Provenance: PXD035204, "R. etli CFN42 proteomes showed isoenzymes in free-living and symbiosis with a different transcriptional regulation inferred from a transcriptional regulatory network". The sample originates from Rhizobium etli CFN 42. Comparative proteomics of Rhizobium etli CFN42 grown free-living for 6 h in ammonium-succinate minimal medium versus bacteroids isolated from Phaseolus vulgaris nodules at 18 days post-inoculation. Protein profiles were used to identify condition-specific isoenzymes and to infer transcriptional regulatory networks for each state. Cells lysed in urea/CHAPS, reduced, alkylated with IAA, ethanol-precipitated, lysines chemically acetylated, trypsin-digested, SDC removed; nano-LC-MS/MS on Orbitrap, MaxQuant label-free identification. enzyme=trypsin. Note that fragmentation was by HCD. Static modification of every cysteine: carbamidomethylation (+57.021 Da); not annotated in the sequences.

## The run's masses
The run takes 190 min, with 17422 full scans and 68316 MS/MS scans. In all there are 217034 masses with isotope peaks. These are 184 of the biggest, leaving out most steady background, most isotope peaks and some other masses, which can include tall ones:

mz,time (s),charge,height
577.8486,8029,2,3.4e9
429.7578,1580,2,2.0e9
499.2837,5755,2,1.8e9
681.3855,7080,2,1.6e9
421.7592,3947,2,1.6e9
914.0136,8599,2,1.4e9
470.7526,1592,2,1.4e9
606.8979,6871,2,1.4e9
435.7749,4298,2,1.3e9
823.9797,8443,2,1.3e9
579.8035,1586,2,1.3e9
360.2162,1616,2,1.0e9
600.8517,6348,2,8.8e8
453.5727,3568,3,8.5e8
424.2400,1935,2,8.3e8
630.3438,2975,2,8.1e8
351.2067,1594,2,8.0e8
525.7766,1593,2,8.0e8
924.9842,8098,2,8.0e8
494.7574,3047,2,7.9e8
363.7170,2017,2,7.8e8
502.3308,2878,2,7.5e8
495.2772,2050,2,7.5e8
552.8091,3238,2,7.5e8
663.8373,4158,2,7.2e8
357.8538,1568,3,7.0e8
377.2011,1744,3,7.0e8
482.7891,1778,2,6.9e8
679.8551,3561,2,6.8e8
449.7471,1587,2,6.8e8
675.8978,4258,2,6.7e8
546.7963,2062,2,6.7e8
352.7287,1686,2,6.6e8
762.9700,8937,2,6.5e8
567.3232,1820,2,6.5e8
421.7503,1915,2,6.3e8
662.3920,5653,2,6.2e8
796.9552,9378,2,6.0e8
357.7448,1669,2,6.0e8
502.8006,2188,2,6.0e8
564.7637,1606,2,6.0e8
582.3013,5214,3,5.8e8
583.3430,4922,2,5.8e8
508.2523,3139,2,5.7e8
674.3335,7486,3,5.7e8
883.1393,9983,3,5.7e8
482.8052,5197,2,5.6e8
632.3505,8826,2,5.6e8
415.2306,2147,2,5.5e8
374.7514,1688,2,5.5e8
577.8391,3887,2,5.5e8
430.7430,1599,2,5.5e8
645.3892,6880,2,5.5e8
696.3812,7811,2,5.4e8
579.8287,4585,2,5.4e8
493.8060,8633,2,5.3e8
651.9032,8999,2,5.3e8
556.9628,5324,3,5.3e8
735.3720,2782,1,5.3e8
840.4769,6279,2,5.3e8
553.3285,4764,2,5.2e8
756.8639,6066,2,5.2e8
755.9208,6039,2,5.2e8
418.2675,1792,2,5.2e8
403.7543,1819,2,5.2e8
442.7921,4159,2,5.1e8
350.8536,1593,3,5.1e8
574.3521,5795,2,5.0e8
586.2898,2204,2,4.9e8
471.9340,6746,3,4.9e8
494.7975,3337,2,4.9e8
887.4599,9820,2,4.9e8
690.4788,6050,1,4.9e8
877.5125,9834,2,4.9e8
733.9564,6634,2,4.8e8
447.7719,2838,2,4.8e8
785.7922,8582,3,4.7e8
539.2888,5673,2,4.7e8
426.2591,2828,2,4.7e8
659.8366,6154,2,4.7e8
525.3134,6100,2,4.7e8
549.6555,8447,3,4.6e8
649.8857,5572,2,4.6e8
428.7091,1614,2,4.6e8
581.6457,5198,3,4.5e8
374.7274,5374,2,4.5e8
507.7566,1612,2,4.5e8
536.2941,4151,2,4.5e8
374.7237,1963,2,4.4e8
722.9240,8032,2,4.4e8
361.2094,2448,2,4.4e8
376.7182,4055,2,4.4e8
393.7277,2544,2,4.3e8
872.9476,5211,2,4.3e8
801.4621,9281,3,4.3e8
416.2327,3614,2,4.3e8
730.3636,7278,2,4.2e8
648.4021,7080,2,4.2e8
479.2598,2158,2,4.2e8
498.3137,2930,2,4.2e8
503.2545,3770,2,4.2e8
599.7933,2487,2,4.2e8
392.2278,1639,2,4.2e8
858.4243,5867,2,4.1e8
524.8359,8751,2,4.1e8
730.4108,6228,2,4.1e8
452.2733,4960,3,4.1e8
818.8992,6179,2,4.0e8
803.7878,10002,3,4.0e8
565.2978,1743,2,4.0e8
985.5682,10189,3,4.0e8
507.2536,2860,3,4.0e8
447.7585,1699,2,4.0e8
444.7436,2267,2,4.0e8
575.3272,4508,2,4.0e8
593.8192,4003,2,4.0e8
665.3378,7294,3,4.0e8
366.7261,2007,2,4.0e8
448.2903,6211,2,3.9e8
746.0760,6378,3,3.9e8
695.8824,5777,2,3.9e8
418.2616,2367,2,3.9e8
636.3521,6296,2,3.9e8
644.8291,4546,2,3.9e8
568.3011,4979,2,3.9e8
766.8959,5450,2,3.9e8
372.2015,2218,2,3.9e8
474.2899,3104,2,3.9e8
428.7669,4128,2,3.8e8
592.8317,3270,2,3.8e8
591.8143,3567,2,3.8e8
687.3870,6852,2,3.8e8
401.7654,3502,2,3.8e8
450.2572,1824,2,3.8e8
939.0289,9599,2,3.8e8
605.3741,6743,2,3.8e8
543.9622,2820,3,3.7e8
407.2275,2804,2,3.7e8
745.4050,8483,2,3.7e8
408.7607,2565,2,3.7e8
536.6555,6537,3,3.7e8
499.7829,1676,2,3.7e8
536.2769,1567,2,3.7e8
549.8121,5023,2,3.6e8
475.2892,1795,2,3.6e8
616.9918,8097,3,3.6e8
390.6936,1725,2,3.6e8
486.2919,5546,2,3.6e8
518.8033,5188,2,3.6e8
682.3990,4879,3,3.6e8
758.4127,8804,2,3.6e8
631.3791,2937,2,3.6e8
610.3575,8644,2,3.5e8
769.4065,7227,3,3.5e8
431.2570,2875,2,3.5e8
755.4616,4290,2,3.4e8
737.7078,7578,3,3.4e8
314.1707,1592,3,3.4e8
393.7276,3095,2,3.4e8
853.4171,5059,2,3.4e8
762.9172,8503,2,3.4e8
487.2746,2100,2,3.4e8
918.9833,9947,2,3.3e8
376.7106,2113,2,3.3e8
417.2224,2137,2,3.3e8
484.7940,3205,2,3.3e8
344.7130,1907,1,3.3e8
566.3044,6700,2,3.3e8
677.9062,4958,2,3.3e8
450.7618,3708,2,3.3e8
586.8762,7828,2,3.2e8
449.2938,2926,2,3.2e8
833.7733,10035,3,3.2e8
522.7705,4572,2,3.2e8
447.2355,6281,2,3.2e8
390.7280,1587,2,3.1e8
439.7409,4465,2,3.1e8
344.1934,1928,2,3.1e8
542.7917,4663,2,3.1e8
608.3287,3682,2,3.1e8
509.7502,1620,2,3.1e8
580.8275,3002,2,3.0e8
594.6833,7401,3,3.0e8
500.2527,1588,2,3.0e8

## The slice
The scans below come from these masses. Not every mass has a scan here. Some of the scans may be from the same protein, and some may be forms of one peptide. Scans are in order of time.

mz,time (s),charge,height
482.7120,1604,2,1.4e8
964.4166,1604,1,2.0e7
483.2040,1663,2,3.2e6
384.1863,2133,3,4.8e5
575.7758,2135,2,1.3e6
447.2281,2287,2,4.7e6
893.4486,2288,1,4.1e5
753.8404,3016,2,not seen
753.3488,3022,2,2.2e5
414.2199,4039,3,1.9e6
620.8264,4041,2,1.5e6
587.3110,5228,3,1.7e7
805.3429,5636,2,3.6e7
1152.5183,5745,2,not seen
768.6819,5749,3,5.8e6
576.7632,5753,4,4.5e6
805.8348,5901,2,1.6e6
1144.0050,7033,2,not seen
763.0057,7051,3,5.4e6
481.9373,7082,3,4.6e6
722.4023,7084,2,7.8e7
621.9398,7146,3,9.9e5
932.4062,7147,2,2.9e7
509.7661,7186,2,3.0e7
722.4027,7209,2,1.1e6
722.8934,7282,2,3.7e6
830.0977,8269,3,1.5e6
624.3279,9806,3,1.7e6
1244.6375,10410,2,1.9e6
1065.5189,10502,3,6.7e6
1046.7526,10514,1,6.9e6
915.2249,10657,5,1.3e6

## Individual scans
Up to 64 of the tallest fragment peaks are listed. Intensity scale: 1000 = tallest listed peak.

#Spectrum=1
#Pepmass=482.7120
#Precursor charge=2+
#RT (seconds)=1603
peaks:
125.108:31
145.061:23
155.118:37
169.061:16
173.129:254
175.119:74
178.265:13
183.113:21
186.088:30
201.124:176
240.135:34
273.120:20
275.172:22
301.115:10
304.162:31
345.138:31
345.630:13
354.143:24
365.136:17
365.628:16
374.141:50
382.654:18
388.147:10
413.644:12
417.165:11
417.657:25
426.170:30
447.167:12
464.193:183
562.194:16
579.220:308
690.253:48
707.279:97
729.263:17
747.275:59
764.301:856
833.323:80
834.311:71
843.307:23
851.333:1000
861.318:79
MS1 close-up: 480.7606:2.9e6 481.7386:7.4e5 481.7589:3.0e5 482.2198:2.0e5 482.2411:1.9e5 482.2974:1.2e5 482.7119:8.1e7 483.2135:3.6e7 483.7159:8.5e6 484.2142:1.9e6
First choice: LSGQDCER, probability 0.99
Protein: 2-oxoglutarate dehydrogenase E1 component (sucA, Q2K3F2)
Explained peaks:
| m/z | ion |
|---|---|
| 145.061 | int SG |
| 173.129 | a2 |
| 175.119 | y1 |
| 183.113 | b2-H2O |
| 186.088 | int GQ |
| 201.124 | b2 |
| 240.135 | b3-H2O |
| 273.120 | int SGQ |
| 301.115 | int GQD |
| 304.162 | y2 |
| 345.138 | y5-H2O 2+ |
| 345.630 | y5-NH3 2+ |
| 354.143 | y5 2+ |
| 374.141 | y6-NH3 2+ |
| 382.654 | y6 2+ |
| 388.147 | int SGQD |
| 417.165 | y7-H2O 2+ |
| 417.657 | y7-NH3 2+ |
| 426.170 | y7 2+ |
| 447.167 | y3-NH3 |
| 464.193 | y3 |
| 562.194 | y4-NH3 |
| 579.220 | y4 |
| 690.253 | y5-NH3 |
| 707.279 | y5 |
| 747.275 | y6-NH3 |
| 764.301 | y6 |
| 833.323 | y7-H2O |
| 834.311 | y7-NH3 |
| 851.333 | y7 |

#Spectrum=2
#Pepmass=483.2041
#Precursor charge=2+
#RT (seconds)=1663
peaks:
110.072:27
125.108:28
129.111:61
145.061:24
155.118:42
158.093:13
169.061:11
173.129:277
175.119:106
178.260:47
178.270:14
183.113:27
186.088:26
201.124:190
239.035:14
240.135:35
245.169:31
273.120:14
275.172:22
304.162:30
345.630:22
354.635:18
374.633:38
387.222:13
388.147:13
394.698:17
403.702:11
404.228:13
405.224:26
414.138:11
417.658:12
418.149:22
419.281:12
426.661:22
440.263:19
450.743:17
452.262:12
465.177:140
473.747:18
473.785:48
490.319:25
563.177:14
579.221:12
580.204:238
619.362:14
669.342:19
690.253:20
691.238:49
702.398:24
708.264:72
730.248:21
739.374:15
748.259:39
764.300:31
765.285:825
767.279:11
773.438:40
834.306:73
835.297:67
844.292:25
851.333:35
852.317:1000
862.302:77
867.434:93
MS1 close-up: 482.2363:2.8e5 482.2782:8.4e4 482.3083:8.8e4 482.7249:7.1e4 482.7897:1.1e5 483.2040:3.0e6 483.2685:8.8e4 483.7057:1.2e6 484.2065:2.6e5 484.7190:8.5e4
First choice: no reliable match

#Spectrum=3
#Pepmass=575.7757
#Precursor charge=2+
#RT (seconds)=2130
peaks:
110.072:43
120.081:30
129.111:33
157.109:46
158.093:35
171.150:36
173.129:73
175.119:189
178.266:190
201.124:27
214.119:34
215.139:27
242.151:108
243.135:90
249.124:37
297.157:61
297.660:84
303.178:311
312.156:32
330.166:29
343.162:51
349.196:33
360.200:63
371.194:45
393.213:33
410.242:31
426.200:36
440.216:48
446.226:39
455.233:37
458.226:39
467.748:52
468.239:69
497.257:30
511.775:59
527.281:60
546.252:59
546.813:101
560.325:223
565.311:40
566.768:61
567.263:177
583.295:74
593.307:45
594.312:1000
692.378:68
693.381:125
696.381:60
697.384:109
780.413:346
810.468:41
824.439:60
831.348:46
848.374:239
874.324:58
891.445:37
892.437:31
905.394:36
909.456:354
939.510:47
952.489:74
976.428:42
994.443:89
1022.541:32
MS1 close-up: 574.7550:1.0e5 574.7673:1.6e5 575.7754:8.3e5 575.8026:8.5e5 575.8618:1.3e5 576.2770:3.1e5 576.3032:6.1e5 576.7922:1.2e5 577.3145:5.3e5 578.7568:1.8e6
First choice: RPCFATDGAR, probability 0.90
Protein: Phosphoesterase protein (RHE_CH00550, Q2KCR8)
Explained peaks:
| m/z | ion |
|---|---|
| 120.081 | imm. F |
| 157.109 | y1-H2O |
| 158.093 | y1-NH3 |
| 175.119 | y1 |
| 303.178 | y3 |
| 566.768 | prec-H2O 2+ |
| 567.263 | prec-NH3 2+ |
| 831.348 | b7-NH3 |
| 848.374 | b7 |
| 905.394 | b8 |
| 976.428 | b9 |
| 994.443 | y9 |
Probably mixed in: GAIESVPHGQR (2+), giving b3 242.151, y3 360.200, b4 371.194, b5 458.226, y4 497.257, y5 594.312, y6 693.381, y7 780.413, y8 909.456, y9 1022.541

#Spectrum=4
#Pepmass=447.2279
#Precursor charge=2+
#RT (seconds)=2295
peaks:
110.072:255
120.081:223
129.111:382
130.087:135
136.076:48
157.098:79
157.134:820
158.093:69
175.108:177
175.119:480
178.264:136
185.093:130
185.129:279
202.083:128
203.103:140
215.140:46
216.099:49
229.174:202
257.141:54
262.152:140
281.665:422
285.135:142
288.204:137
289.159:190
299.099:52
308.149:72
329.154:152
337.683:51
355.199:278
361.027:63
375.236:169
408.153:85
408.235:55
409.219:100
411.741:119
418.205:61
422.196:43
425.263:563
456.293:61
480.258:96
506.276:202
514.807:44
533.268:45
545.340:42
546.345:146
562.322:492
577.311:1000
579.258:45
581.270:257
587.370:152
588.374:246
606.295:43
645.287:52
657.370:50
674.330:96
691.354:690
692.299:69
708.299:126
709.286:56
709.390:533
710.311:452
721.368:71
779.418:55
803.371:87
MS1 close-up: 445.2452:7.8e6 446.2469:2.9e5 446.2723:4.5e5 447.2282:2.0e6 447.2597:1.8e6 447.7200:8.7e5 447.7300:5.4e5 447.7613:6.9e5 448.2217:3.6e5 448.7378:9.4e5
First choice: TTNPAFSR, probability 0.99
Protein: 2-oxoglutarate dehydrogenase E1 component (sucA, Q2K3F2)
Explained peaks:
| m/z | ion |
|---|---|
| 120.081 | imm. F |
| 158.093 | y1-NH3 |
| 175.108 | a2 |
| 175.119 | y1 |
| 185.093 | b2-H2O |
| 203.103 | b2 |
| 262.152 | y2 |
| 289.159 | y5 2+ |
| 409.219 | y3 |
| 480.258 | y4 |
| 577.311 | y5 |
| 674.330 | y6-NH3 |
| 691.354 | y6 |

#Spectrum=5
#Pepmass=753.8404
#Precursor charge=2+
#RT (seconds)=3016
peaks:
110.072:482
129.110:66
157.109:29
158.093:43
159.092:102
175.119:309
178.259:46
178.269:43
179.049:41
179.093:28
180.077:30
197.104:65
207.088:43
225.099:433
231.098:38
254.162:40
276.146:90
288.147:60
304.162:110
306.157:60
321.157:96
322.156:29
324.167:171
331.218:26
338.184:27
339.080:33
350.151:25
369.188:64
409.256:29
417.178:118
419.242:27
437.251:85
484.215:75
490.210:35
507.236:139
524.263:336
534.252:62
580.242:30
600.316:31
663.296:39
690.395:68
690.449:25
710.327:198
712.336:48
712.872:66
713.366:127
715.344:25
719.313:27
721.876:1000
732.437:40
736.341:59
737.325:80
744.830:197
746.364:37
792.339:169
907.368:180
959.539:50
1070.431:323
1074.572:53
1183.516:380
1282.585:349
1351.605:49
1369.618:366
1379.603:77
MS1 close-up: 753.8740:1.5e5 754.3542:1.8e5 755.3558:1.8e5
First choice: HSVLYDQ(+0.98)ETEER, probability 0.99
Protein: 2-oxoglutarate dehydrogenase E1 component (sucA, Q2K3F2)
Explained peaks:
| m/z | ion |
|---|---|
| 110.072 | imm. H |
| 157.109 | y1-H2O |
| 158.093 | y1-NH3 |
| 175.119 | y1 |
| 197.104 | a2 |
| 207.088 | b2-H2O |
| 225.099 | b2 |
| 231.098 | int ET |
| 304.162 | y2 |
| 306.157 | b3-H2O |
| 324.167 | b3 |
| 409.256 | a4 |
| 419.242 | b4-H2O |
| 437.251 | b4 |
| 534.252 | y4 |
| 600.316 | b5 |
| 663.296 | y5 |
| 715.344 | b6 |
| 744.830 | prec-H2O 2+ |
| 792.339 | y6 |
| 907.368 | y7 |
| 1070.431 | y8 |
| 1183.516 | y9 |
| 1282.585 | y10 |
| 1351.605 | y11-H2O |
| 1369.618 | y11 |

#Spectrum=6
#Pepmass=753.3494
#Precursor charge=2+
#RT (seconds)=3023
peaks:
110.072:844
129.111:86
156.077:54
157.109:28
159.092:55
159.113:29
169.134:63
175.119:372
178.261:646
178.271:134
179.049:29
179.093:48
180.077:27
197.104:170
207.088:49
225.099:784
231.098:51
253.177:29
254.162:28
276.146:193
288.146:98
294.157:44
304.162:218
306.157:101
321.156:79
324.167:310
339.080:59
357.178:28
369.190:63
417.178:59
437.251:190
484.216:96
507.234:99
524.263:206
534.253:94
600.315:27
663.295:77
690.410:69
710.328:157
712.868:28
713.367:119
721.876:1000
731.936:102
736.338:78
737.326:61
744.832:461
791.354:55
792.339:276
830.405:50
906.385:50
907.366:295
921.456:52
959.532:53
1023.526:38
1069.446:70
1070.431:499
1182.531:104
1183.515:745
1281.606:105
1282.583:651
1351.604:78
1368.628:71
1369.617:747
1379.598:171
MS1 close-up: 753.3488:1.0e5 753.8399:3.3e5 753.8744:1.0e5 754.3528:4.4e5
Against scan 5, this peptide measures about 0.98 Da lighter. Shared peaks include scan 5's b2, b3, b4, b5, y1, y2, y4 and y5. Moved by the same mass: that scan's y6 to 791.354, y7 to 906.385, y8 to 1069.446, y9 to 1182.531, y10 to 1281.606.
First choice: HSVLYDQETEER, probability 0.99
Protein: 2-oxoglutarate dehydrogenase E1 component (sucA, Q2K3F2)
Explained peaks:
| m/z | ion |
|---|---|
| 110.072 | imm. H |
| 157.109 | y1-H2O |
| 175.119 | y1 |
| 197.104 | a2 |
| 207.088 | b2-H2O |
| 225.099 | b2 |
| 304.162 | y2 |
| 306.157 | b3-H2O |
| 324.167 | b3 |
| 437.251 | b4 |
| 534.253 | y4 |
| 600.315 | b5 |
| 663.295 | y5 |
| 744.832 | prec-NH3 2+ |
| 791.354 | y6 |
| 906.385 | y7 |
| 1069.446 | y8 |
| 1182.531 | y9 |
| 1281.606 | y10 |
| 1351.604 | y11-NH3 |
| 1368.628 | y11 |

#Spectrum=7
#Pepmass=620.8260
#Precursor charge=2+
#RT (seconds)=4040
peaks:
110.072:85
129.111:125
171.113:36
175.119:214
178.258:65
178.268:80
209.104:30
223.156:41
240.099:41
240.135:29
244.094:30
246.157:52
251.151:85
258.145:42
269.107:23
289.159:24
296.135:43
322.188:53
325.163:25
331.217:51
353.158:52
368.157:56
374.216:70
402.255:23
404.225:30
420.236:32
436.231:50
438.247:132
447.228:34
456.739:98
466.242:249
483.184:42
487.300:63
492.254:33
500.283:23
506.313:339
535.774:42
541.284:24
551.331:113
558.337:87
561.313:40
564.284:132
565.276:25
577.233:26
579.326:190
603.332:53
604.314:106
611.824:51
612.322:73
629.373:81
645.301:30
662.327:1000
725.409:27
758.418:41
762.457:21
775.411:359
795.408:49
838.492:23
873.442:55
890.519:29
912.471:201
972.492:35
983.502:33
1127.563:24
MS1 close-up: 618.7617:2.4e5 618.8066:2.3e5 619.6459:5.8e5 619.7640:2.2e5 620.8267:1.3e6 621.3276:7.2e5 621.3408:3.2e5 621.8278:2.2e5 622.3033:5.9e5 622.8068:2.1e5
First choice: IGSAHLPENFR, probability 0.99
Protein: Phosphoesterase protein (RHE_CH00550, Q2KCR8)
Explained peaks:
| m/z | ion |
|---|---|
| 110.072 | imm. H |
| 171.113 | b2 |
| 175.119 | y1 |
| 209.104 | int AH |
| 223.156 | int HL-CO |
| 240.135 | b3-H2O |
| 244.094 | int EN |
| 251.151 | int HL |
| 258.145 | b3 |
| 296.135 | int SAH |
| 322.188 | y2 |
| 353.158 | int GSAH |
| 436.231 | y3 |
| 438.247 | a5 |
| 456.739 | y7 2+ |
| 466.242 | b5 |
| 492.254 | y8 2+ |
| 535.774 | y9 2+ |
| 551.331 | a6 |
| 561.313 | b6-H2O |
| 564.284 | y10 2+ |
| 565.276 | y4 |
| 579.326 | b6 |
| 611.824 | prec-H2O 2+ |
| 612.322 | prec-H2O 2+ isotope |
| 645.301 | y5-NH3 |
| 662.327 | y5 |
| 775.411 | y6 |
| 912.471 | y7 |
| 983.502 | y8 |
| 1127.563 | y10 |

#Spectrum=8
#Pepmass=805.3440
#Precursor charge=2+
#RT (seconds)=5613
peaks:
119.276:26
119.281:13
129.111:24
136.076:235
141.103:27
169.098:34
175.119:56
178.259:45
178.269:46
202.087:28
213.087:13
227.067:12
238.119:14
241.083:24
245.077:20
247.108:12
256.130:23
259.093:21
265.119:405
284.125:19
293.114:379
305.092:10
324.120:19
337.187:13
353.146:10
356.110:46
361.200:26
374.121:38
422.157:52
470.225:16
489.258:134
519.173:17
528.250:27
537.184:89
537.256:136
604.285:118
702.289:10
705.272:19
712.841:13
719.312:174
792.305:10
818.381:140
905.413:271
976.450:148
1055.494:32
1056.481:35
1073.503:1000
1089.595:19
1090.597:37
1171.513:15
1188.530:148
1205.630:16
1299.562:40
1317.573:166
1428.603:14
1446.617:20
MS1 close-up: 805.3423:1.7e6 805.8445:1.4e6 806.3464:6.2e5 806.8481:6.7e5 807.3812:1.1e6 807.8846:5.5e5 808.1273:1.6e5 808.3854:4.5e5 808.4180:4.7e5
First choice: YEEDPASVDDQWR, probability 0.99
Protein: 2-oxoglutarate dehydrogenase E1 component (sucA, Q2K3F2)
Explained peaks:
| m/z | ion |
|---|---|
| 136.076 | imm. Y |
| 141.103 | int PA-CO |
| 169.098 | int PA |
| 175.119 | y1 |
| 213.087 | int DP |
| 227.067 | int ED-H2O |
| 238.119 | int PAS-H2O |
| 241.083 | int EE-H2O |
| 245.077 | int ED |
| 256.130 | int PAS |
| 259.093 | int EE |
| 265.119 | a2 |
| 284.125 | int DPA |
| 293.114 | b2 |
| 356.110 | int EED-H2O |
| 361.200 | y2 |
| 374.121 | int EED |
| 422.157 | b3 |
| 470.225 | int PASVD |
| 489.258 | y3 |
| 519.173 | b4-H2O |
| 528.250 | y9-H2O 2+ |
| 537.184 | b4 |
| 537.256 | y9 2+ |
| 604.285 | y4 |
| 702.289 | y5-NH3 |
| 705.272 | b6 |
| 719.312 | y5 |
| 792.305 | b7 |
| 818.381 | y6 |
| 905.413 | y7 |
| 976.450 | y8 |
| 1055.494 | y9-H2O |
| 1056.481 | y9-NH3 |
| 1073.503 | y9 |
| 1171.513 | y10-NH3 |
| 1188.530 | y10 |
| 1299.562 | y11-H2O |
| 1317.573 | y11 |
| 1428.603 | y12-H2O |
| 1446.617 | y12 |

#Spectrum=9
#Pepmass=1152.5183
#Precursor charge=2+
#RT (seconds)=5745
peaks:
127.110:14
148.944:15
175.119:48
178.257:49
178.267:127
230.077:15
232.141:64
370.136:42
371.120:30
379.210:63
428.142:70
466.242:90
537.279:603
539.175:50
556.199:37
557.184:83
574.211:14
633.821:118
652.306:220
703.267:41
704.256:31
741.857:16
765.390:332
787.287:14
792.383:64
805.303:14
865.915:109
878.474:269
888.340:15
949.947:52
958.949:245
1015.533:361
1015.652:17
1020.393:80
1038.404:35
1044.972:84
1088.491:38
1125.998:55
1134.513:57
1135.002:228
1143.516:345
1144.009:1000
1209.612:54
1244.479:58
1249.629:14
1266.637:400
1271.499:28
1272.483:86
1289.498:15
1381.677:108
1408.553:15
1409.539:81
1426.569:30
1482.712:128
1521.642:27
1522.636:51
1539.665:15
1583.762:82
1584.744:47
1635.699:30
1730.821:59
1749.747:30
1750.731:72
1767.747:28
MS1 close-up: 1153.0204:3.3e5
First choice: QSGDGEFTTDGGHHIIDASFGR, probability 0.99
Protein: Ribose-5-phosphate isomerase A (rpiA, Q2K7M6)
Explained peaks:
| m/z | ion |
|---|---|
| 175.119 | y1 |
| 230.077 | int GDG |
| 232.141 | y2 |
| 370.136 | b4-H2O |
| 371.120 | b4-NH3 |
| 379.210 | y3 |
| 428.142 | b5-NH3 |
| 466.242 | y4 |
| 537.279 | y5 |
| 556.199 | b6-H2O |
| 557.184 | b6-NH3 |
| 574.211 | b6 |
| 633.821 | y12 2+ |
| 652.306 | y6 |
| 703.267 | b7-H2O |
| 704.256 | b7-NH3 |
| 741.857 | y14 2+ |
| 765.390 | y7 |
| 792.383 | y15 2+ |
| 805.303 | b8-NH3 |
| 865.915 | y16 2+ |
| 878.474 | y8 |
| 949.947 | y18-H2O 2+ |
| 958.949 | y18 2+ |
| 1015.533 | y9 |
| 1020.393 | b10-H2O |
| 1038.404 | b10 |
| 1044.972 | y20 2+ |
| 1088.491 | y21 2+ |
| 1143.516 | prec-H2O 2+ |
| 1144.009 | prec-NH3 2+ |
| 1209.612 | y11 |
| 1266.637 | y12 |
| 1271.499 | b13-H2O |
| 1272.483 | b13-NH3 |
| 1289.498 | b13 |
| 1408.553 | b14-H2O |
| 1409.539 | b14-NH3 |
| 1426.569 | b14 |
| 1482.712 | y14 |
| 1521.642 | b15-H2O |
| 1583.762 | y15 |
| 1635.699 | b16-NH3 |
| 1730.821 | y16 |
| 1749.747 | b17-H2O |
| 1750.731 | b17-NH3 |
| 1767.747 | b17 |

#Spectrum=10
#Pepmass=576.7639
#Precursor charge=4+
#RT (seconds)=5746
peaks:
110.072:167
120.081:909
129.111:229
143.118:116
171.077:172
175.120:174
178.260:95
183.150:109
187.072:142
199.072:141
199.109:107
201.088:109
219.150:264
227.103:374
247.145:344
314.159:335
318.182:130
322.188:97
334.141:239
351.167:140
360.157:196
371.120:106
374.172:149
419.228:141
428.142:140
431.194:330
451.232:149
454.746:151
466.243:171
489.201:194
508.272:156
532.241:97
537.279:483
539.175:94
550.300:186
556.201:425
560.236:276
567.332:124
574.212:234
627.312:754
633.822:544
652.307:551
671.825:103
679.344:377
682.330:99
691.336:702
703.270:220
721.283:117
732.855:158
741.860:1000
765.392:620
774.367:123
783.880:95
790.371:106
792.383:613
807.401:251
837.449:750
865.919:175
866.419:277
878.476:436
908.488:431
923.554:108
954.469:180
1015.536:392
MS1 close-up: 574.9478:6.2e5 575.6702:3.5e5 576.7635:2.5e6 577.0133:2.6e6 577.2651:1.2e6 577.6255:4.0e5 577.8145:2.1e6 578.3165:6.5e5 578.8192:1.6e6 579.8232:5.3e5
The same neutral mass as scan 9, at another charge and at about the same time. Recurring here: scan 9's y6, y7, y8, y9, y12 2+, y14 2+, y15 2+ and y16 2+.
First choice: QSGDGEFTTDGGHHIIDASFGR, probability 0.99
Protein: Ribose-5-phosphate isomerase A (rpiA, Q2K7M6)
Explained peaks:
| m/z | ion |
|---|---|
| 110.072 | imm. H |
| 120.081 | imm. F |
| 175.120 | y1 |
| 187.072 | int GE |
| 199.072 | b2-NH3 |
| 334.141 | int GEF |
| 371.120 | b4-NH3 |
| 428.142 | b5-NH3 |
| 466.243 | y4 |
| 508.272 | y9 2+ |
| 537.279 | y5 |
| 556.201 | b6-H2O |
| 574.212 | b6 |
| 633.822 | y12 2+ |
| 652.307 | y6 |
| 682.330 | y13-H2O 2+ |
| 691.336 | y13 2+ |
| 703.270 | b7-H2O |
| 721.283 | b7 |
| 732.855 | y14-H2O 2+ |
| 741.860 | y14 2+ |
| 765.392 | y7 |
| 792.383 | y15 2+ |
| 865.919 | y16 2+ |
| 866.419 | y16 2+ isotope |
| 878.476 | y8 |
| 1015.536 | y9 |

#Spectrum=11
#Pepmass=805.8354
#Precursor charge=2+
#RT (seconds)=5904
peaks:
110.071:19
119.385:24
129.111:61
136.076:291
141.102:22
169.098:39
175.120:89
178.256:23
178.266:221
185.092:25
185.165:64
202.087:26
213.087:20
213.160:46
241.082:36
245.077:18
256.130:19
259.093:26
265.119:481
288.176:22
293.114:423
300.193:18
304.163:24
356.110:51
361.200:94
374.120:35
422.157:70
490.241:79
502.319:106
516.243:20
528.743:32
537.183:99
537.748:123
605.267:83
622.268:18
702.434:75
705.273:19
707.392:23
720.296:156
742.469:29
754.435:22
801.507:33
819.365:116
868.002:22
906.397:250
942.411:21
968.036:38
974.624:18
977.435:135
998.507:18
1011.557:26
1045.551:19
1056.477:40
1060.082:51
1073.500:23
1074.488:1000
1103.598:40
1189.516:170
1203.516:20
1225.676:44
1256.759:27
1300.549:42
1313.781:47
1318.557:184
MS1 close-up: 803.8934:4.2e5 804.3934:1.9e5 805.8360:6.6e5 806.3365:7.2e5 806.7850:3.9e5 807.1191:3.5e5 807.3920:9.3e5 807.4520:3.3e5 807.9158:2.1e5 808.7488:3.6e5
Against scan 8, this peptide measures about 0.98 Da heavier. Shared peaks include scan 8's b2, b3, b4, b6, y1 and y2. Moved by the same mass: scan 8's y3 to 490.241, y4 to 605.267, y5 to 720.296, y6 to 819.365, y7 to 906.397.
First choice: YEEDPASVDDQ(+0.98)WR, probability 0.99
Protein: 2-oxoglutarate dehydrogenase E1 component (sucA, Q2K3F2)
Explained peaks:
| m/z | ion |
|---|---|
| 136.076 | imm. Y |
| 141.102 | int PA-CO |
| 169.098 | int PA |
| 175.120 | y1 |
| 185.092 | int DP-CO |
| 213.087 | int DP |
| 241.082 | int EE-H2O |
| 245.077 | int ED |
| 256.130 | int PAS |
| 259.093 | int EE |
| 265.119 | a2 |
| 293.114 | b2 |
| 356.110 | int EED-H2O |
| 361.200 | y2 |
| 374.120 | int EED |
| 422.157 | b3 |
| 490.241 | y3 |
| 528.743 | y9-H2O 2+ |
| 537.183 | b4 |
| 537.748 | y9 2+ |
| 605.267 | y4 |
| 705.273 | b6 |
| 720.296 | y5 |
| 819.365 | y6 |
| 906.397 | y7 |
| 977.435 | y8 |
| 1056.477 | y9-H2O |
| 1074.488 | y9 |
| 1189.516 | y10 |
| 1300.549 | y11-H2O |
| 1318.557 | y11 |

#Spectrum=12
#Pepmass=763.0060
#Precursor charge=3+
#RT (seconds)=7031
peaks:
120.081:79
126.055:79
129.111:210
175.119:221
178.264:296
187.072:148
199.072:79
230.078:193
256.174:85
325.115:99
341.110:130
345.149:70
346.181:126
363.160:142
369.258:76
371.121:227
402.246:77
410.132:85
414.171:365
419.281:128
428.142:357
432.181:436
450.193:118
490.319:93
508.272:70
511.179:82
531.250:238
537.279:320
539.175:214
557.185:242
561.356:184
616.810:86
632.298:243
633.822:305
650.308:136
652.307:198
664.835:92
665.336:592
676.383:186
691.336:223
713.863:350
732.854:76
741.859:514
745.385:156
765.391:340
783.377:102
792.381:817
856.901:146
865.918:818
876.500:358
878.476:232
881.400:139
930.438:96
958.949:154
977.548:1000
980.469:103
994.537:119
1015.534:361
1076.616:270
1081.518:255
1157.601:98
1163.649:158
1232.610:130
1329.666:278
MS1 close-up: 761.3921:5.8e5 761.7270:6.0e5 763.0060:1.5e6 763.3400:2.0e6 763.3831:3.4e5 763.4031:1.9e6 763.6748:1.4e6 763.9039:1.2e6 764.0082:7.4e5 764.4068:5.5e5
Compared with scan 9, this peptide measures about 17.03 Da lighter. Recurring here: scan 9's y7, y8, y9, y12 2+, y14 2+, y15 2+, y16 2+ and y18 2+. Moved by the same mass: scan 9's b6 to 557.185.
First choice: (-17.03)-QSGDGEFTTDGGHHIIDASFGR, probability 0.99
Protein: Ribose-5-phosphate isomerase A (rpiA, Q2K7M6)
Explained peaks:
| m/z | ion |
|---|---|
| 120.081 | imm. F |
| 175.119 | y1 |
| 187.072 | int GE |
| 199.072 | b2 |
| 230.078 | int GDG |
| 371.121 | b4 |
| 410.132 | b5-H2O |
| 428.142 | b5 |
| 508.272 | y9 2+ |
| 537.279 | y5 |
| 539.175 | b6-H2O |
| 557.185 | b6 |
| 633.822 | y12 2+ |
| 652.307 | y6 |
| 691.336 | y13 2+ |
| 732.854 | y14-H2O 2+ |
| 741.859 | y14 2+ |
| 765.391 | y7 |
| 783.377 | y15-H2O 2+ |
| 792.381 | y15 2+ |
| 865.918 | y16 2+ |
| 878.476 | y8 |
| 930.438 | y17 2+ |
| 958.949 | y18 2+ |
| 1015.534 | y9 |

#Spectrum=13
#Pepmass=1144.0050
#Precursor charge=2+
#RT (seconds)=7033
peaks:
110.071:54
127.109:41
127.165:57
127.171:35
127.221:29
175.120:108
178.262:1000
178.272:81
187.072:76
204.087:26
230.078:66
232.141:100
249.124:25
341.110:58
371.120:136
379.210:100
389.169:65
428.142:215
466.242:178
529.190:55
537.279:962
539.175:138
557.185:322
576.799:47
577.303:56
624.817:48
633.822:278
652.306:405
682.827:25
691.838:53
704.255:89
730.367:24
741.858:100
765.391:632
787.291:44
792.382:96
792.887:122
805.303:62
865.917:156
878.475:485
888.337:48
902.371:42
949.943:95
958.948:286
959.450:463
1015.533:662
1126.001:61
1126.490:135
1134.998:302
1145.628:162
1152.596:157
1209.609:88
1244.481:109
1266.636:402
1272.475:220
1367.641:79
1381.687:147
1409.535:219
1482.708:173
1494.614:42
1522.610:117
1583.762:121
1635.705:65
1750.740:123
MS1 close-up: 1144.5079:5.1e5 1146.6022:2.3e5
The same neutral mass as scan 12, at another charge and at about the same time. The peaks in common include that scan's y7, y8, y9, y12 2+, y14 2+, y15 2+, y16 2+ and y18 2+.
First choice: (-17.03)-QSGDGEFTTDGGHHIIDASFGR, probability 0.99
Protein: Ribose-5-phosphate isomerase A (rpiA, Q2K7M6)
Explained peaks:
| m/z | ion |
|---|---|
| 110.071 | imm. H |
| 175.120 | y1 |
| 187.072 | int GE |
| 230.078 | int GDG |
| 232.141 | y2 |
| 249.124 | int FT |
| 371.120 | b4 |
| 379.210 | y3 |
| 389.169 | int GGHH |
| 428.142 | b5 |
| 466.242 | y4 |
| 529.190 | a6 |
| 537.279 | y5 |
| 539.175 | b6-H2O |
| 557.185 | b6 |
| 624.817 | y12-H2O 2+ |
| 633.822 | y12 2+ |
| 652.306 | y6 |
| 682.827 | y13-NH3 2+ |
| 704.255 | b7 |
| 741.858 | y14 2+ |
| 765.391 | y7 |
| 787.291 | b8-H2O |
| 792.382 | y15 2+ |
| 792.887 | y15 2+ isotope |
| 805.303 | b8 |
| 865.917 | y16 2+ |
| 878.475 | y8 |
| 888.337 | b9-H2O |
| 949.943 | y18-H2O 2+ |
| 958.948 | y18 2+ |
| 959.450 | y18 2+ isotope |
| 1015.533 | y9 |
| 1134.998 | prec-H2O 2+ |
| 1152.596 | y10 |
| 1209.609 | y11 |
| 1244.481 | a13 |
| 1266.636 | y12 |
| 1272.475 | b13 |
| 1409.535 | b14 |
| 1482.708 | y14 |
| 1522.610 | b15 |
| 1583.762 | y15 |
| 1635.705 | b16 |
| 1750.740 | b17 |

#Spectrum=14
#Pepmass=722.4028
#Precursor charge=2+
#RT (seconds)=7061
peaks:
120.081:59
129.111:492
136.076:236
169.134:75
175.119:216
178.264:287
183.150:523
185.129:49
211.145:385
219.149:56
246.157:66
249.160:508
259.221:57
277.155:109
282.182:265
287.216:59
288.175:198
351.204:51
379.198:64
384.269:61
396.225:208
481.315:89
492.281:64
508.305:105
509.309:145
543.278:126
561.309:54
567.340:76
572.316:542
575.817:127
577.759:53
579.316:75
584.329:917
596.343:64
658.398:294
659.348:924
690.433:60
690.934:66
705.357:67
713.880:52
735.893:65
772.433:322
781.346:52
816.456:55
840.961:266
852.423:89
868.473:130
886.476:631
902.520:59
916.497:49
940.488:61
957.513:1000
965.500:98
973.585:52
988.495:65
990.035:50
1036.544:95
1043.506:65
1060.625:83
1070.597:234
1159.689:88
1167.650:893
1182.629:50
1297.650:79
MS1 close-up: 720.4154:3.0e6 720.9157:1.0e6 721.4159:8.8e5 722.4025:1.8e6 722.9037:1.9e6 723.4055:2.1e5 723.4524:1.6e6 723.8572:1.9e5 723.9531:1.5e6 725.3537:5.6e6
First choice: YIPLANLSPTQAR, probability 0.99
Protein: 2-oxoglutarate dehydrogenase E1 component (sucA, Q2K3F2)
Explained peaks:
| m/z | ion |
|---|---|
| 136.076 | imm. Y |
| 175.119 | y1 |
| 183.150 | int IP-CO |
| 185.129 | int LA |
| 211.145 | int IP |
| 246.157 | y2 |
| 249.160 | a2 |
| 277.155 | b2 |
| 282.182 | int PLA |
| 396.225 | int PLAN |
| 509.309 | int PLANL |
| 572.316 | y5 |
| 575.817 | y11-NH3 2+ |
| 584.329 | y11 2+ |
| 596.343 | int PLANLS |
| 659.348 | y6 |
| 772.433 | y7 |
| 868.473 | y8-H2O |
| 886.476 | y8 |
| 940.488 | y9-NH3 |
| 957.513 | y9 |
| 1070.597 | b10 |
| 1167.650 | y11 |

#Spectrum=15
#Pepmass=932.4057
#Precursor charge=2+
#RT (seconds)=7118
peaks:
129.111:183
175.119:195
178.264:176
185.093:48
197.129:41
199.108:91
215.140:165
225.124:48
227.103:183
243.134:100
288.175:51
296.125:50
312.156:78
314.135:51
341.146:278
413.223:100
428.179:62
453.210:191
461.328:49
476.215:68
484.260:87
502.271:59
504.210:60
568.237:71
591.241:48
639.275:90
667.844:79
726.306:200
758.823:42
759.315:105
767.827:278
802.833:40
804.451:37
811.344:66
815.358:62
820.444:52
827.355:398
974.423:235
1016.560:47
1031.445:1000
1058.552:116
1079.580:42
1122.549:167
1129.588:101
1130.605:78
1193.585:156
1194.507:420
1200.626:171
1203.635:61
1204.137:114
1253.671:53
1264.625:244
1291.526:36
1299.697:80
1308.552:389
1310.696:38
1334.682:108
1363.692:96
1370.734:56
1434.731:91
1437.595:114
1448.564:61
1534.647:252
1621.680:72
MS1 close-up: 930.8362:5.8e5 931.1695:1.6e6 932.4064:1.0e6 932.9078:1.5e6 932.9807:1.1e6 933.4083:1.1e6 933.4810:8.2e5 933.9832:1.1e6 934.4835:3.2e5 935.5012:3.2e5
First choice: ELSPENYGFTSADYDR, probability 0.99
Protein: 2-oxoglutarate dehydrogenase E1 component (sucA, Q2K3F2)
Explained peaks:
| m/z | ion |
|---|---|
| 175.119 | y1 |
| 185.093 | int SP |
| 199.108 | int PE-CO |
| 215.140 | a2 |
| 225.124 | b2-H2O |
| 227.103 | int PE |
| 243.134 | b2 |
| 296.125 | int SPE-H2O |
| 312.156 | b3-H2O |
| 314.135 | int SPE |
| 341.146 | int PEN |
| 428.179 | int SPEN |
| 453.210 | y3 |
| 504.210 | int PENY |
| 568.237 | y4 |
| 639.275 | y5 |
| 726.306 | y6 |
| 758.823 | y13-H2O 2+ |
| 759.315 | y13-NH3 2+ |
| 767.827 | y13 2+ |
| 802.833 | y14-NH3 2+ |
| 811.344 | y14 2+ |
| 815.358 | b7-H2O |
| 827.355 | y7 |
| 974.423 | y8 |
| 1031.445 | y9 |
| 1194.507 | y10 |
| 1291.526 | y11-NH3 |
| 1308.552 | y11 |
| 1437.595 | y12 |
| 1534.647 | y13 |
| 1621.680 | y14 |

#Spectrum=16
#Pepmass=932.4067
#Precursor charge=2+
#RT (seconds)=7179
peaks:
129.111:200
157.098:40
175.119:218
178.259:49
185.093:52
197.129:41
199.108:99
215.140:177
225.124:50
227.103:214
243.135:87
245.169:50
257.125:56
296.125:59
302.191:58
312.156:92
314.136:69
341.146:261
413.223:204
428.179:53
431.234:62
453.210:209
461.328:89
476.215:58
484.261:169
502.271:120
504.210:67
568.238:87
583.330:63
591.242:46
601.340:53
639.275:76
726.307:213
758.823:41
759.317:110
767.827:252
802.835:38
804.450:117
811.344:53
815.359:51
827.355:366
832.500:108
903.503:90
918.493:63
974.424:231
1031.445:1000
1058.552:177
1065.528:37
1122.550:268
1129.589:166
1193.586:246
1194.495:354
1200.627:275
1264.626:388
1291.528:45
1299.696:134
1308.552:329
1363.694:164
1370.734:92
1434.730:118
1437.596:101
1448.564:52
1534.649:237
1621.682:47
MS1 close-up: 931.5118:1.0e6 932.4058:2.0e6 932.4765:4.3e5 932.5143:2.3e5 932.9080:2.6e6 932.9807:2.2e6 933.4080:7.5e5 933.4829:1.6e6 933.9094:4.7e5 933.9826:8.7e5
Same precursor as scan 15. Shared peaks include scan 15's y8, y9, y11, y12, y13, y13 2+, y14 and y14 2+.
First choice: ELSPENYGFTSADYDR, probability 0.99
Protein: 2-oxoglutarate dehydrogenase E1 component (sucA, Q2K3F2)
Explained peaks:
| m/z | ion |
|---|---|
| 157.098 | int SP-CO |
| 175.119 | y1 |
| 185.093 | int SP |
| 199.108 | int PE-CO |
| 215.140 | a2 |
| 225.124 | b2-H2O |
| 227.103 | int PE |
| 243.135 | b2 |
| 296.125 | int SPE-H2O |
| 312.156 | b3-H2O |
| 314.136 | int SPE |
| 341.146 | int PEN |
| 428.179 | int SPEN |
| 453.210 | y3 |
| 504.210 | int PENY |
| 568.238 | y4 |
| 639.275 | y5 |
| 726.307 | y6 |
| 758.823 | y13-H2O 2+ |
| 759.317 | y13-NH3 2+ |
| 767.827 | y13 2+ |
| 802.835 | y14-NH3 2+ |
| 811.344 | y14 2+ |
| 815.359 | b7-H2O |
| 827.355 | y7 |
| 974.424 | y8 |
| 1031.445 | y9 |
| 1291.528 | y11-NH3 |
| 1308.552 | y11 |
| 1437.596 | y12 |
| 1534.649 | y13 |
| 1621.682 | y14 |

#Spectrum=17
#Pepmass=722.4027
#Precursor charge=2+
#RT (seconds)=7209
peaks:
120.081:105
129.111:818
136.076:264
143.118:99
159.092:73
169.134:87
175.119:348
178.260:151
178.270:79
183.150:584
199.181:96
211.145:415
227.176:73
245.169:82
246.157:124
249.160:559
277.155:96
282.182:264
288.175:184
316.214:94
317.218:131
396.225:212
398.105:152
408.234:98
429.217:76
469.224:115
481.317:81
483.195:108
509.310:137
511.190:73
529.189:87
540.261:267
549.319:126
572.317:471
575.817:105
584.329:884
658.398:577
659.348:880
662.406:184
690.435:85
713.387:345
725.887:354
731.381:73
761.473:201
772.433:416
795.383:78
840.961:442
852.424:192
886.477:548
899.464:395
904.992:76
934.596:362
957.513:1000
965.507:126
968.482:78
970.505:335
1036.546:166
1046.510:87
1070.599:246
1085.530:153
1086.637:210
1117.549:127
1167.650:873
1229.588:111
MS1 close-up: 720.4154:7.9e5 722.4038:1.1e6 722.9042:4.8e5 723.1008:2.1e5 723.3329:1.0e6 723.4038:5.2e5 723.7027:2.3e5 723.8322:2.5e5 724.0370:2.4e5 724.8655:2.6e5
Same precursor as scan 14, but 2 min later. Recurring here: scan 14's y2, y5, y6, y7, y8, y9, y11 and y11 2+.
First choice: YIPLANLSPTQAR, probability 0.99
Protein: 2-oxoglutarate dehydrogenase E1 component (sucA, Q2K3F2)
Explained peaks:
| m/z | ion |
|---|---|
| 136.076 | imm. Y |
| 175.119 | y1 |
| 183.150 | int IP-CO |
| 211.145 | int IP |
| 246.157 | y2 |
| 249.160 | a2 |
| 277.155 | b2 |
| 282.182 | int PLA |
| 396.225 | int PLAN |
| 509.310 | int PLANL |
| 572.317 | y5 |
| 575.817 | y11-NH3 2+ |
| 584.329 | y11 2+ |
| 659.348 | y6 |
| 772.433 | y7 |
| 886.477 | y8 |
| 957.513 | y9 |
| 1070.599 | b10 |
| 1167.650 | y11 |

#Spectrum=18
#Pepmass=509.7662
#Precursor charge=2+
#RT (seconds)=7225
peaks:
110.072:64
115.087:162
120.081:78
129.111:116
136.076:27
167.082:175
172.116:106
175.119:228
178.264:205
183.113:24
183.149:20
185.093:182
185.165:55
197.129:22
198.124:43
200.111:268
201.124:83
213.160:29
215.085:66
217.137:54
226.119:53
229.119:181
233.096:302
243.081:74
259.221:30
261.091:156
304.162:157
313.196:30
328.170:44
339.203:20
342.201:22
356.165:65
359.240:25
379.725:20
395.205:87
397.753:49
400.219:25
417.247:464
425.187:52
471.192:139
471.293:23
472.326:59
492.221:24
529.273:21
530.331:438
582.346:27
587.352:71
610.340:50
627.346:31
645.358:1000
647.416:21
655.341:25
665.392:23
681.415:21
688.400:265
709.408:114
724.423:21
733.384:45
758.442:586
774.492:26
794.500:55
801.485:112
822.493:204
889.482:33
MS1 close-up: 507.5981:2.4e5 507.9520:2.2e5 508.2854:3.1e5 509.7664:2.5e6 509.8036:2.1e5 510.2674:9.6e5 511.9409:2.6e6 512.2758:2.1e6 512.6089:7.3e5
First choice: EMIDILER, probability 0.99
Protein: 2-oxoglutarate dehydrogenase E1 component (sucA, Q2K3F2)
Explained peaks:
| m/z | ion |
|---|---|
| 175.119 | y1 |
| 201.124 | int ID-CO |
| 229.119 | int ID |
| 233.096 | a2 |
| 243.081 | b2-H2O |
| 261.091 | b2 |
| 304.162 | y2 |
| 342.201 | int IDI |
| 356.165 | b3-H2O |
| 379.725 | y6 2+ |
| 400.219 | y3-NH3 |
| 417.247 | y3 |
| 471.192 | b4-H2O |
| 530.331 | y4 |
| 627.346 | y5-H2O |
| 645.358 | y5 |
| 758.442 | y6 |
| 889.482 | y7 |

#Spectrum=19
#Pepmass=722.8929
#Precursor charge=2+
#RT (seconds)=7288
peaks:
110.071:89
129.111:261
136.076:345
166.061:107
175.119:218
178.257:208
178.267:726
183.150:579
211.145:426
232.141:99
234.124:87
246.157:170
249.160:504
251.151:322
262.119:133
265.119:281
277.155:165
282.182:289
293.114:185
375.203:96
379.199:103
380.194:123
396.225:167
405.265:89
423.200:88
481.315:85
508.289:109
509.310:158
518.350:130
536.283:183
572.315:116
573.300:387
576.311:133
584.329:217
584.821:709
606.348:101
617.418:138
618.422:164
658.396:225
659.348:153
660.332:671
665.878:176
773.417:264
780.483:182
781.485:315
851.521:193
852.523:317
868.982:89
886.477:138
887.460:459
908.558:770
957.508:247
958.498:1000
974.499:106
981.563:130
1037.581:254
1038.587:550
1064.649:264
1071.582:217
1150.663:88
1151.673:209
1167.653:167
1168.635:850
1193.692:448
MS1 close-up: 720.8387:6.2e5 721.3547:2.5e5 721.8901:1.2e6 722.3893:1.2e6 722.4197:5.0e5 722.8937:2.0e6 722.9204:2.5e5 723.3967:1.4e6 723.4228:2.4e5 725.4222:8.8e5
Relative to scan 14, this peptide measures about 0.98 Da heavier. Shared peaks include scan 14's b2, y1 and y2. Shifted by that mass: that scan's y5 to 573.300, y6 to 660.332, y7 to 773.417, y8 to 887.460, y9 to 958.498.
First choice: YIPLANLSPTQ(+0.98)AR, probability 0.98
Protein: 2-oxoglutarate dehydrogenase E1 component (sucA, Q2K3F2)
Explained peaks:
| m/z | ion |
|---|---|
| 136.076 | imm. Y |
| 175.119 | y1 |
| 246.157 | y2 |
| 249.160 | a2 |
| 277.155 | b2 |
| 282.182 | int PLA |
| 375.203 | y3 |
| 396.225 | int PLAN |
| 509.310 | int PLANL |
| 573.300 | y5 |
| 576.311 | y11-NH3 2+ |
| 584.821 | y11 2+ |
| 660.332 | y6 |
| 773.417 | y7 |
| 887.460 | y8 |
| 958.498 | y9 |
| 1071.582 | y10 |
| 1168.635 | y11 |

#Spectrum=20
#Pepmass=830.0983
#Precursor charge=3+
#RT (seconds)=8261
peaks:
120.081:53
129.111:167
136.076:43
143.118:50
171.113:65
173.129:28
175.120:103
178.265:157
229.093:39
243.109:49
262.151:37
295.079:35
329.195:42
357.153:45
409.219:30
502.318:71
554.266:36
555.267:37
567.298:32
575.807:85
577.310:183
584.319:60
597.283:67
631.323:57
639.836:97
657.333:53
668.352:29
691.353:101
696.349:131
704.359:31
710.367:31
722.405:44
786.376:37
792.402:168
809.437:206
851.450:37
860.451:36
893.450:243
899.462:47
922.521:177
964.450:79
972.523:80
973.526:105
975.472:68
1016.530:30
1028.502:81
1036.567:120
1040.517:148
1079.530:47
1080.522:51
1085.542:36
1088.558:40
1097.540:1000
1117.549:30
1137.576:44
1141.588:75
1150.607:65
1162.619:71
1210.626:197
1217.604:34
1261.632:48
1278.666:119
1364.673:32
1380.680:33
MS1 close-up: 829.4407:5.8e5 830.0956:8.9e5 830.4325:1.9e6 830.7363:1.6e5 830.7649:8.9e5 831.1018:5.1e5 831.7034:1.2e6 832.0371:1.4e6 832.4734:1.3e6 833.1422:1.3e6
Against scan 4, the neutral mass is about 1594.83 Da heavier. Recurring here: scan 4's y1, y2, y3, y5 and y6.
First choice: VAGTMHVIINNQIGFTTNPAFSR, probability 0.99
Protein: 2-oxoglutarate dehydrogenase E1 component (sucA, Q2K3F2)
Explained peaks:
| m/z | ion |
|---|---|
| 120.081 | imm. F |
| 143.118 | a2 |
| 171.113 | b2 |
| 175.120 | y1 |
| 229.093 | int NN |
| 243.109 | int NQ |
| 262.151 | y2 |
| 357.153 | int NNQ |
| 409.219 | y3 |
| 567.298 | b11-NH3 2+ |
| 575.807 | b11 2+ |
| 577.310 | y5 |
| 597.283 | b6 |
| 631.323 | b12-NH3 2+ |
| 639.836 | b12 2+ |
| 668.352 | a7 |
| 691.353 | y6 |
| 696.349 | b7 |
| 792.402 | y7 |
| 809.437 | b8 |
| 893.450 | y8 |
| 922.521 | b9 |
| 1036.567 | b10 |
| 1040.517 | y9 |
| 1079.530 | y10-H2O |
| 1080.522 | y10-NH3 |
| 1097.540 | y10 |
| 1150.607 | b11 |
| 1210.626 | y11 |
| 1261.632 | b12-NH3 |
| 1278.666 | b12 |

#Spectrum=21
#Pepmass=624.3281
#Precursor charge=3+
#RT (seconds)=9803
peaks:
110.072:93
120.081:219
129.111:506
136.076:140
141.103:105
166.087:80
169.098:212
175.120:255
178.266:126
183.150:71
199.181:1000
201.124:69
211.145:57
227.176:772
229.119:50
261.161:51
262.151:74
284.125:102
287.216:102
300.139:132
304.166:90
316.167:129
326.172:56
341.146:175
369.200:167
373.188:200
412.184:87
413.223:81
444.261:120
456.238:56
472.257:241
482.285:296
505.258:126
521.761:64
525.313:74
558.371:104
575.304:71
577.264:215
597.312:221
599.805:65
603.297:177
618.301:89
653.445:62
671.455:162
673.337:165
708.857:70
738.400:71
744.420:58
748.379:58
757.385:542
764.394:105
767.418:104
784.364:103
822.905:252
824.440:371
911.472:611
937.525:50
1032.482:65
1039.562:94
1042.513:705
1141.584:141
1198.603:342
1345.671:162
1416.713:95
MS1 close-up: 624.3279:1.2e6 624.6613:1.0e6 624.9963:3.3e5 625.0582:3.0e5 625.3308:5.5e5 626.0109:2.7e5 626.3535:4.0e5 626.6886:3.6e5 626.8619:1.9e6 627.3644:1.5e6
First choice: LIMPAFGVMSGGLDLGHR, probability 0.99
Protein: Phosphoesterase protein (RHE_CH00550, Q2KCR8)
Explained peaks:
| m/z | ion |
|---|---|
| 110.072 | imm. H |
| 120.081 | imm. F |
| 141.103 | int PA-CO |
| 169.098 | int PA |
| 175.120 | y1 |
| 199.181 | a2 |
| 201.124 | int LD-CO |
| 227.176 | b2 |
| 229.119 | int LD |
| 300.139 | int MPA |
| 304.166 | int FGV |
| 316.167 | int PAF |
| 369.200 | y3 |
| 373.188 | int PAFG |
| 413.223 | int IMPA |
| 456.238 | y9 2+ |
| 472.257 | int PAFGV |
| 482.285 | y4 |
| 505.258 | y15 3+ |
| 521.761 | y10 2+ |
| 597.312 | y5 |
| 599.805 | y12 2+ |
| 603.297 | int PAFGVM |
| 673.337 | y13 2+ |
| 708.857 | y14 2+ |
| 748.379 | y15-H2O 2+ |
| 757.385 | y15 2+ |
| 767.418 | y7 |
| 822.905 | y16 2+ |
| 824.440 | y8 |
| 911.472 | y9 |
| 1042.513 | y10 |
| 1141.584 | y11 |
| 1198.603 | y12 |
| 1345.671 | y13 |
| 1416.713 | y14 |

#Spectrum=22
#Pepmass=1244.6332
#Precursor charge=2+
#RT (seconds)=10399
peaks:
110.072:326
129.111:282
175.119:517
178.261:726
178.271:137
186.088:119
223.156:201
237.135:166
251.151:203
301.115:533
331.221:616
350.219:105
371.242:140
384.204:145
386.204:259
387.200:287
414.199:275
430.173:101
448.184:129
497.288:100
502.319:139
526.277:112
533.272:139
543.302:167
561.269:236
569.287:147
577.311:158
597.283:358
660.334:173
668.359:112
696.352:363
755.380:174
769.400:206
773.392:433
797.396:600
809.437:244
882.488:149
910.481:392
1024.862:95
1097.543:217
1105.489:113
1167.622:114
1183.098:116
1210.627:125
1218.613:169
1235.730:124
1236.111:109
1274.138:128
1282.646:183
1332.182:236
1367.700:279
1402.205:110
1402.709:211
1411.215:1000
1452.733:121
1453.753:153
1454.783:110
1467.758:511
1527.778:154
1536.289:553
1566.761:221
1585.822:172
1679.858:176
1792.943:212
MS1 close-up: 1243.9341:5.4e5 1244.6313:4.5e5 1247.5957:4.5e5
Same neutral mass as scan 20, at another charge, but 36 min later. Recurring here: that scan's b6, b7, b8, y1, y5, y10 and y11.
First choice: VAGTMHVIINNQIGFTTNPAFSR, probability 0.90
Protein: 2-oxoglutarate dehydrogenase E1 component (sucA, Q2K3F2)
Explained peaks:
| m/z | ion |
|---|---|
| 110.072 | imm. H |
| 175.119 | y1 |
| 350.219 | int HVI |
| 414.199 | int TTNP |
| 569.287 | a6 |
| 577.311 | y5 |
| 597.283 | b6 |
| 668.359 | a7 |
| 696.352 | b7 |
| 809.437 | b8 |
| 1097.543 | y10 |
| 1210.627 | y11 |
| 1452.733 | y13 |
| 1566.761 | y14 |
| 1679.858 | y15 |
| 1792.943 | y16 |

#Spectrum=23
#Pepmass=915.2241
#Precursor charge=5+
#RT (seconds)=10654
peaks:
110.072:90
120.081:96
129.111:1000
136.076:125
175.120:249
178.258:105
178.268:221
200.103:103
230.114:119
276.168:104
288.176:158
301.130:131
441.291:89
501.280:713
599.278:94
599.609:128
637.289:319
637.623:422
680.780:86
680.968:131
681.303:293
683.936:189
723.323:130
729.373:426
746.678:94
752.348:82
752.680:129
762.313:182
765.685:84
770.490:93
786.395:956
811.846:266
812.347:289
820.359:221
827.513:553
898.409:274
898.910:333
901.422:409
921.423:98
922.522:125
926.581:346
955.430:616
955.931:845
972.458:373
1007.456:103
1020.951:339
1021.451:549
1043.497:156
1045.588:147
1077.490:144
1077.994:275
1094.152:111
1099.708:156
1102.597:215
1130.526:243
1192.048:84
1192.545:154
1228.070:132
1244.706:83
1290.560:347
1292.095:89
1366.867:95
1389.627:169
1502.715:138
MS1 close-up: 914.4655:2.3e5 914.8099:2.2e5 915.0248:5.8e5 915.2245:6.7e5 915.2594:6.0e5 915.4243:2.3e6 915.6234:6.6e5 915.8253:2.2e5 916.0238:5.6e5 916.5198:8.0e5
First choice: unassigned

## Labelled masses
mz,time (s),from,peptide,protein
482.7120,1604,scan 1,LSGQDCER,sucA
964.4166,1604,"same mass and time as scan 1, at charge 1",LSGQDCER,sucA
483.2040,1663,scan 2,unassigned,-
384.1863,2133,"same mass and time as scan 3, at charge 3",RPCFATDGAR,Phosphoesterase protein (Q2KCR8)
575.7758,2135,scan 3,RPCFATDGAR,Phosphoesterase protein (Q2KCR8)
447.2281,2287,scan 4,TTNPAFSR,sucA
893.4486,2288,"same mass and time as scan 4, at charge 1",TTNPAFSR,sucA
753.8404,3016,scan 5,HSVLYDQ(+0.98)ETEER,sucA
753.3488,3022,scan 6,HSVLYDQETEER,sucA
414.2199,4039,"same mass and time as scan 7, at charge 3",IGSAHLPENFR,Phosphoesterase protein (Q2KCR8)
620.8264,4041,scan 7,IGSAHLPENFR,Phosphoesterase protein (Q2KCR8)
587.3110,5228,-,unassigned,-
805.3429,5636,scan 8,YEEDPASVDDQWR,sucA
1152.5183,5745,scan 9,QSGDGEFTTDGGHHIIDASFGR,rpiA
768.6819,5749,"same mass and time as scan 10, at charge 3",QSGDGEFTTDGGHHIIDASFGR,rpiA
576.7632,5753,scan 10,QSGDGEFTTDGGHHIIDASFGR,rpiA
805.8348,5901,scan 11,YEEDPASVDDQ(+0.98)WR,sucA
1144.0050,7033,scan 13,(-17.03)-QSGDGEFTTDGGHHIIDASFGR,rpiA
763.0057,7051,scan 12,(-17.03)-QSGDGEFTTDGGHHIIDASFGR,rpiA
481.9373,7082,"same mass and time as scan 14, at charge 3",YIPLANLSPTQAR,sucA
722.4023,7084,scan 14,YIPLANLSPTQAR,sucA
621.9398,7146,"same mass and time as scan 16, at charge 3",ELSPENYGFTSADYDR,sucA
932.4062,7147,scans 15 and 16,ELSPENYGFTSADYDR,sucA
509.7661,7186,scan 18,EMIDILER,sucA
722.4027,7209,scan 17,YIPLANLSPTQAR,sucA
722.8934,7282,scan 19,YIPLANLSPTQ(+0.98)AR,sucA
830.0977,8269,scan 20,VAGTMHVIINNQIGFTTNPAFSR,sucA
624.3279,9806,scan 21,LIMPAFGVMSGGLDLGHR,Phosphoesterase protein (Q2KCR8)
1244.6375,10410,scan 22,VAGTMHVIINNQIGFTTNPAFSR,sucA
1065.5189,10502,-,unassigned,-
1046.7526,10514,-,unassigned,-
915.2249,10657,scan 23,unassigned,-

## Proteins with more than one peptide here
- Scans 1, 4, 5, 6, 8, 11, 14, 15, 16, 17, 18, 19, 20 and 22: 8 peptides of 2-oxoglutarate dehydrogenase E1 component (sucA, Q2K3F2). These scans cover residues 31-43, 154-169, 186-193, 425-447, 662-669 and 676-700 of its 994 residues.
- Scans 3, 7 and 21: 3 peptides of Phosphoesterase protein (RHE_CH00550, Q2KCR8). These scans cover residues 107-117 and 191-218 of its 249 residues.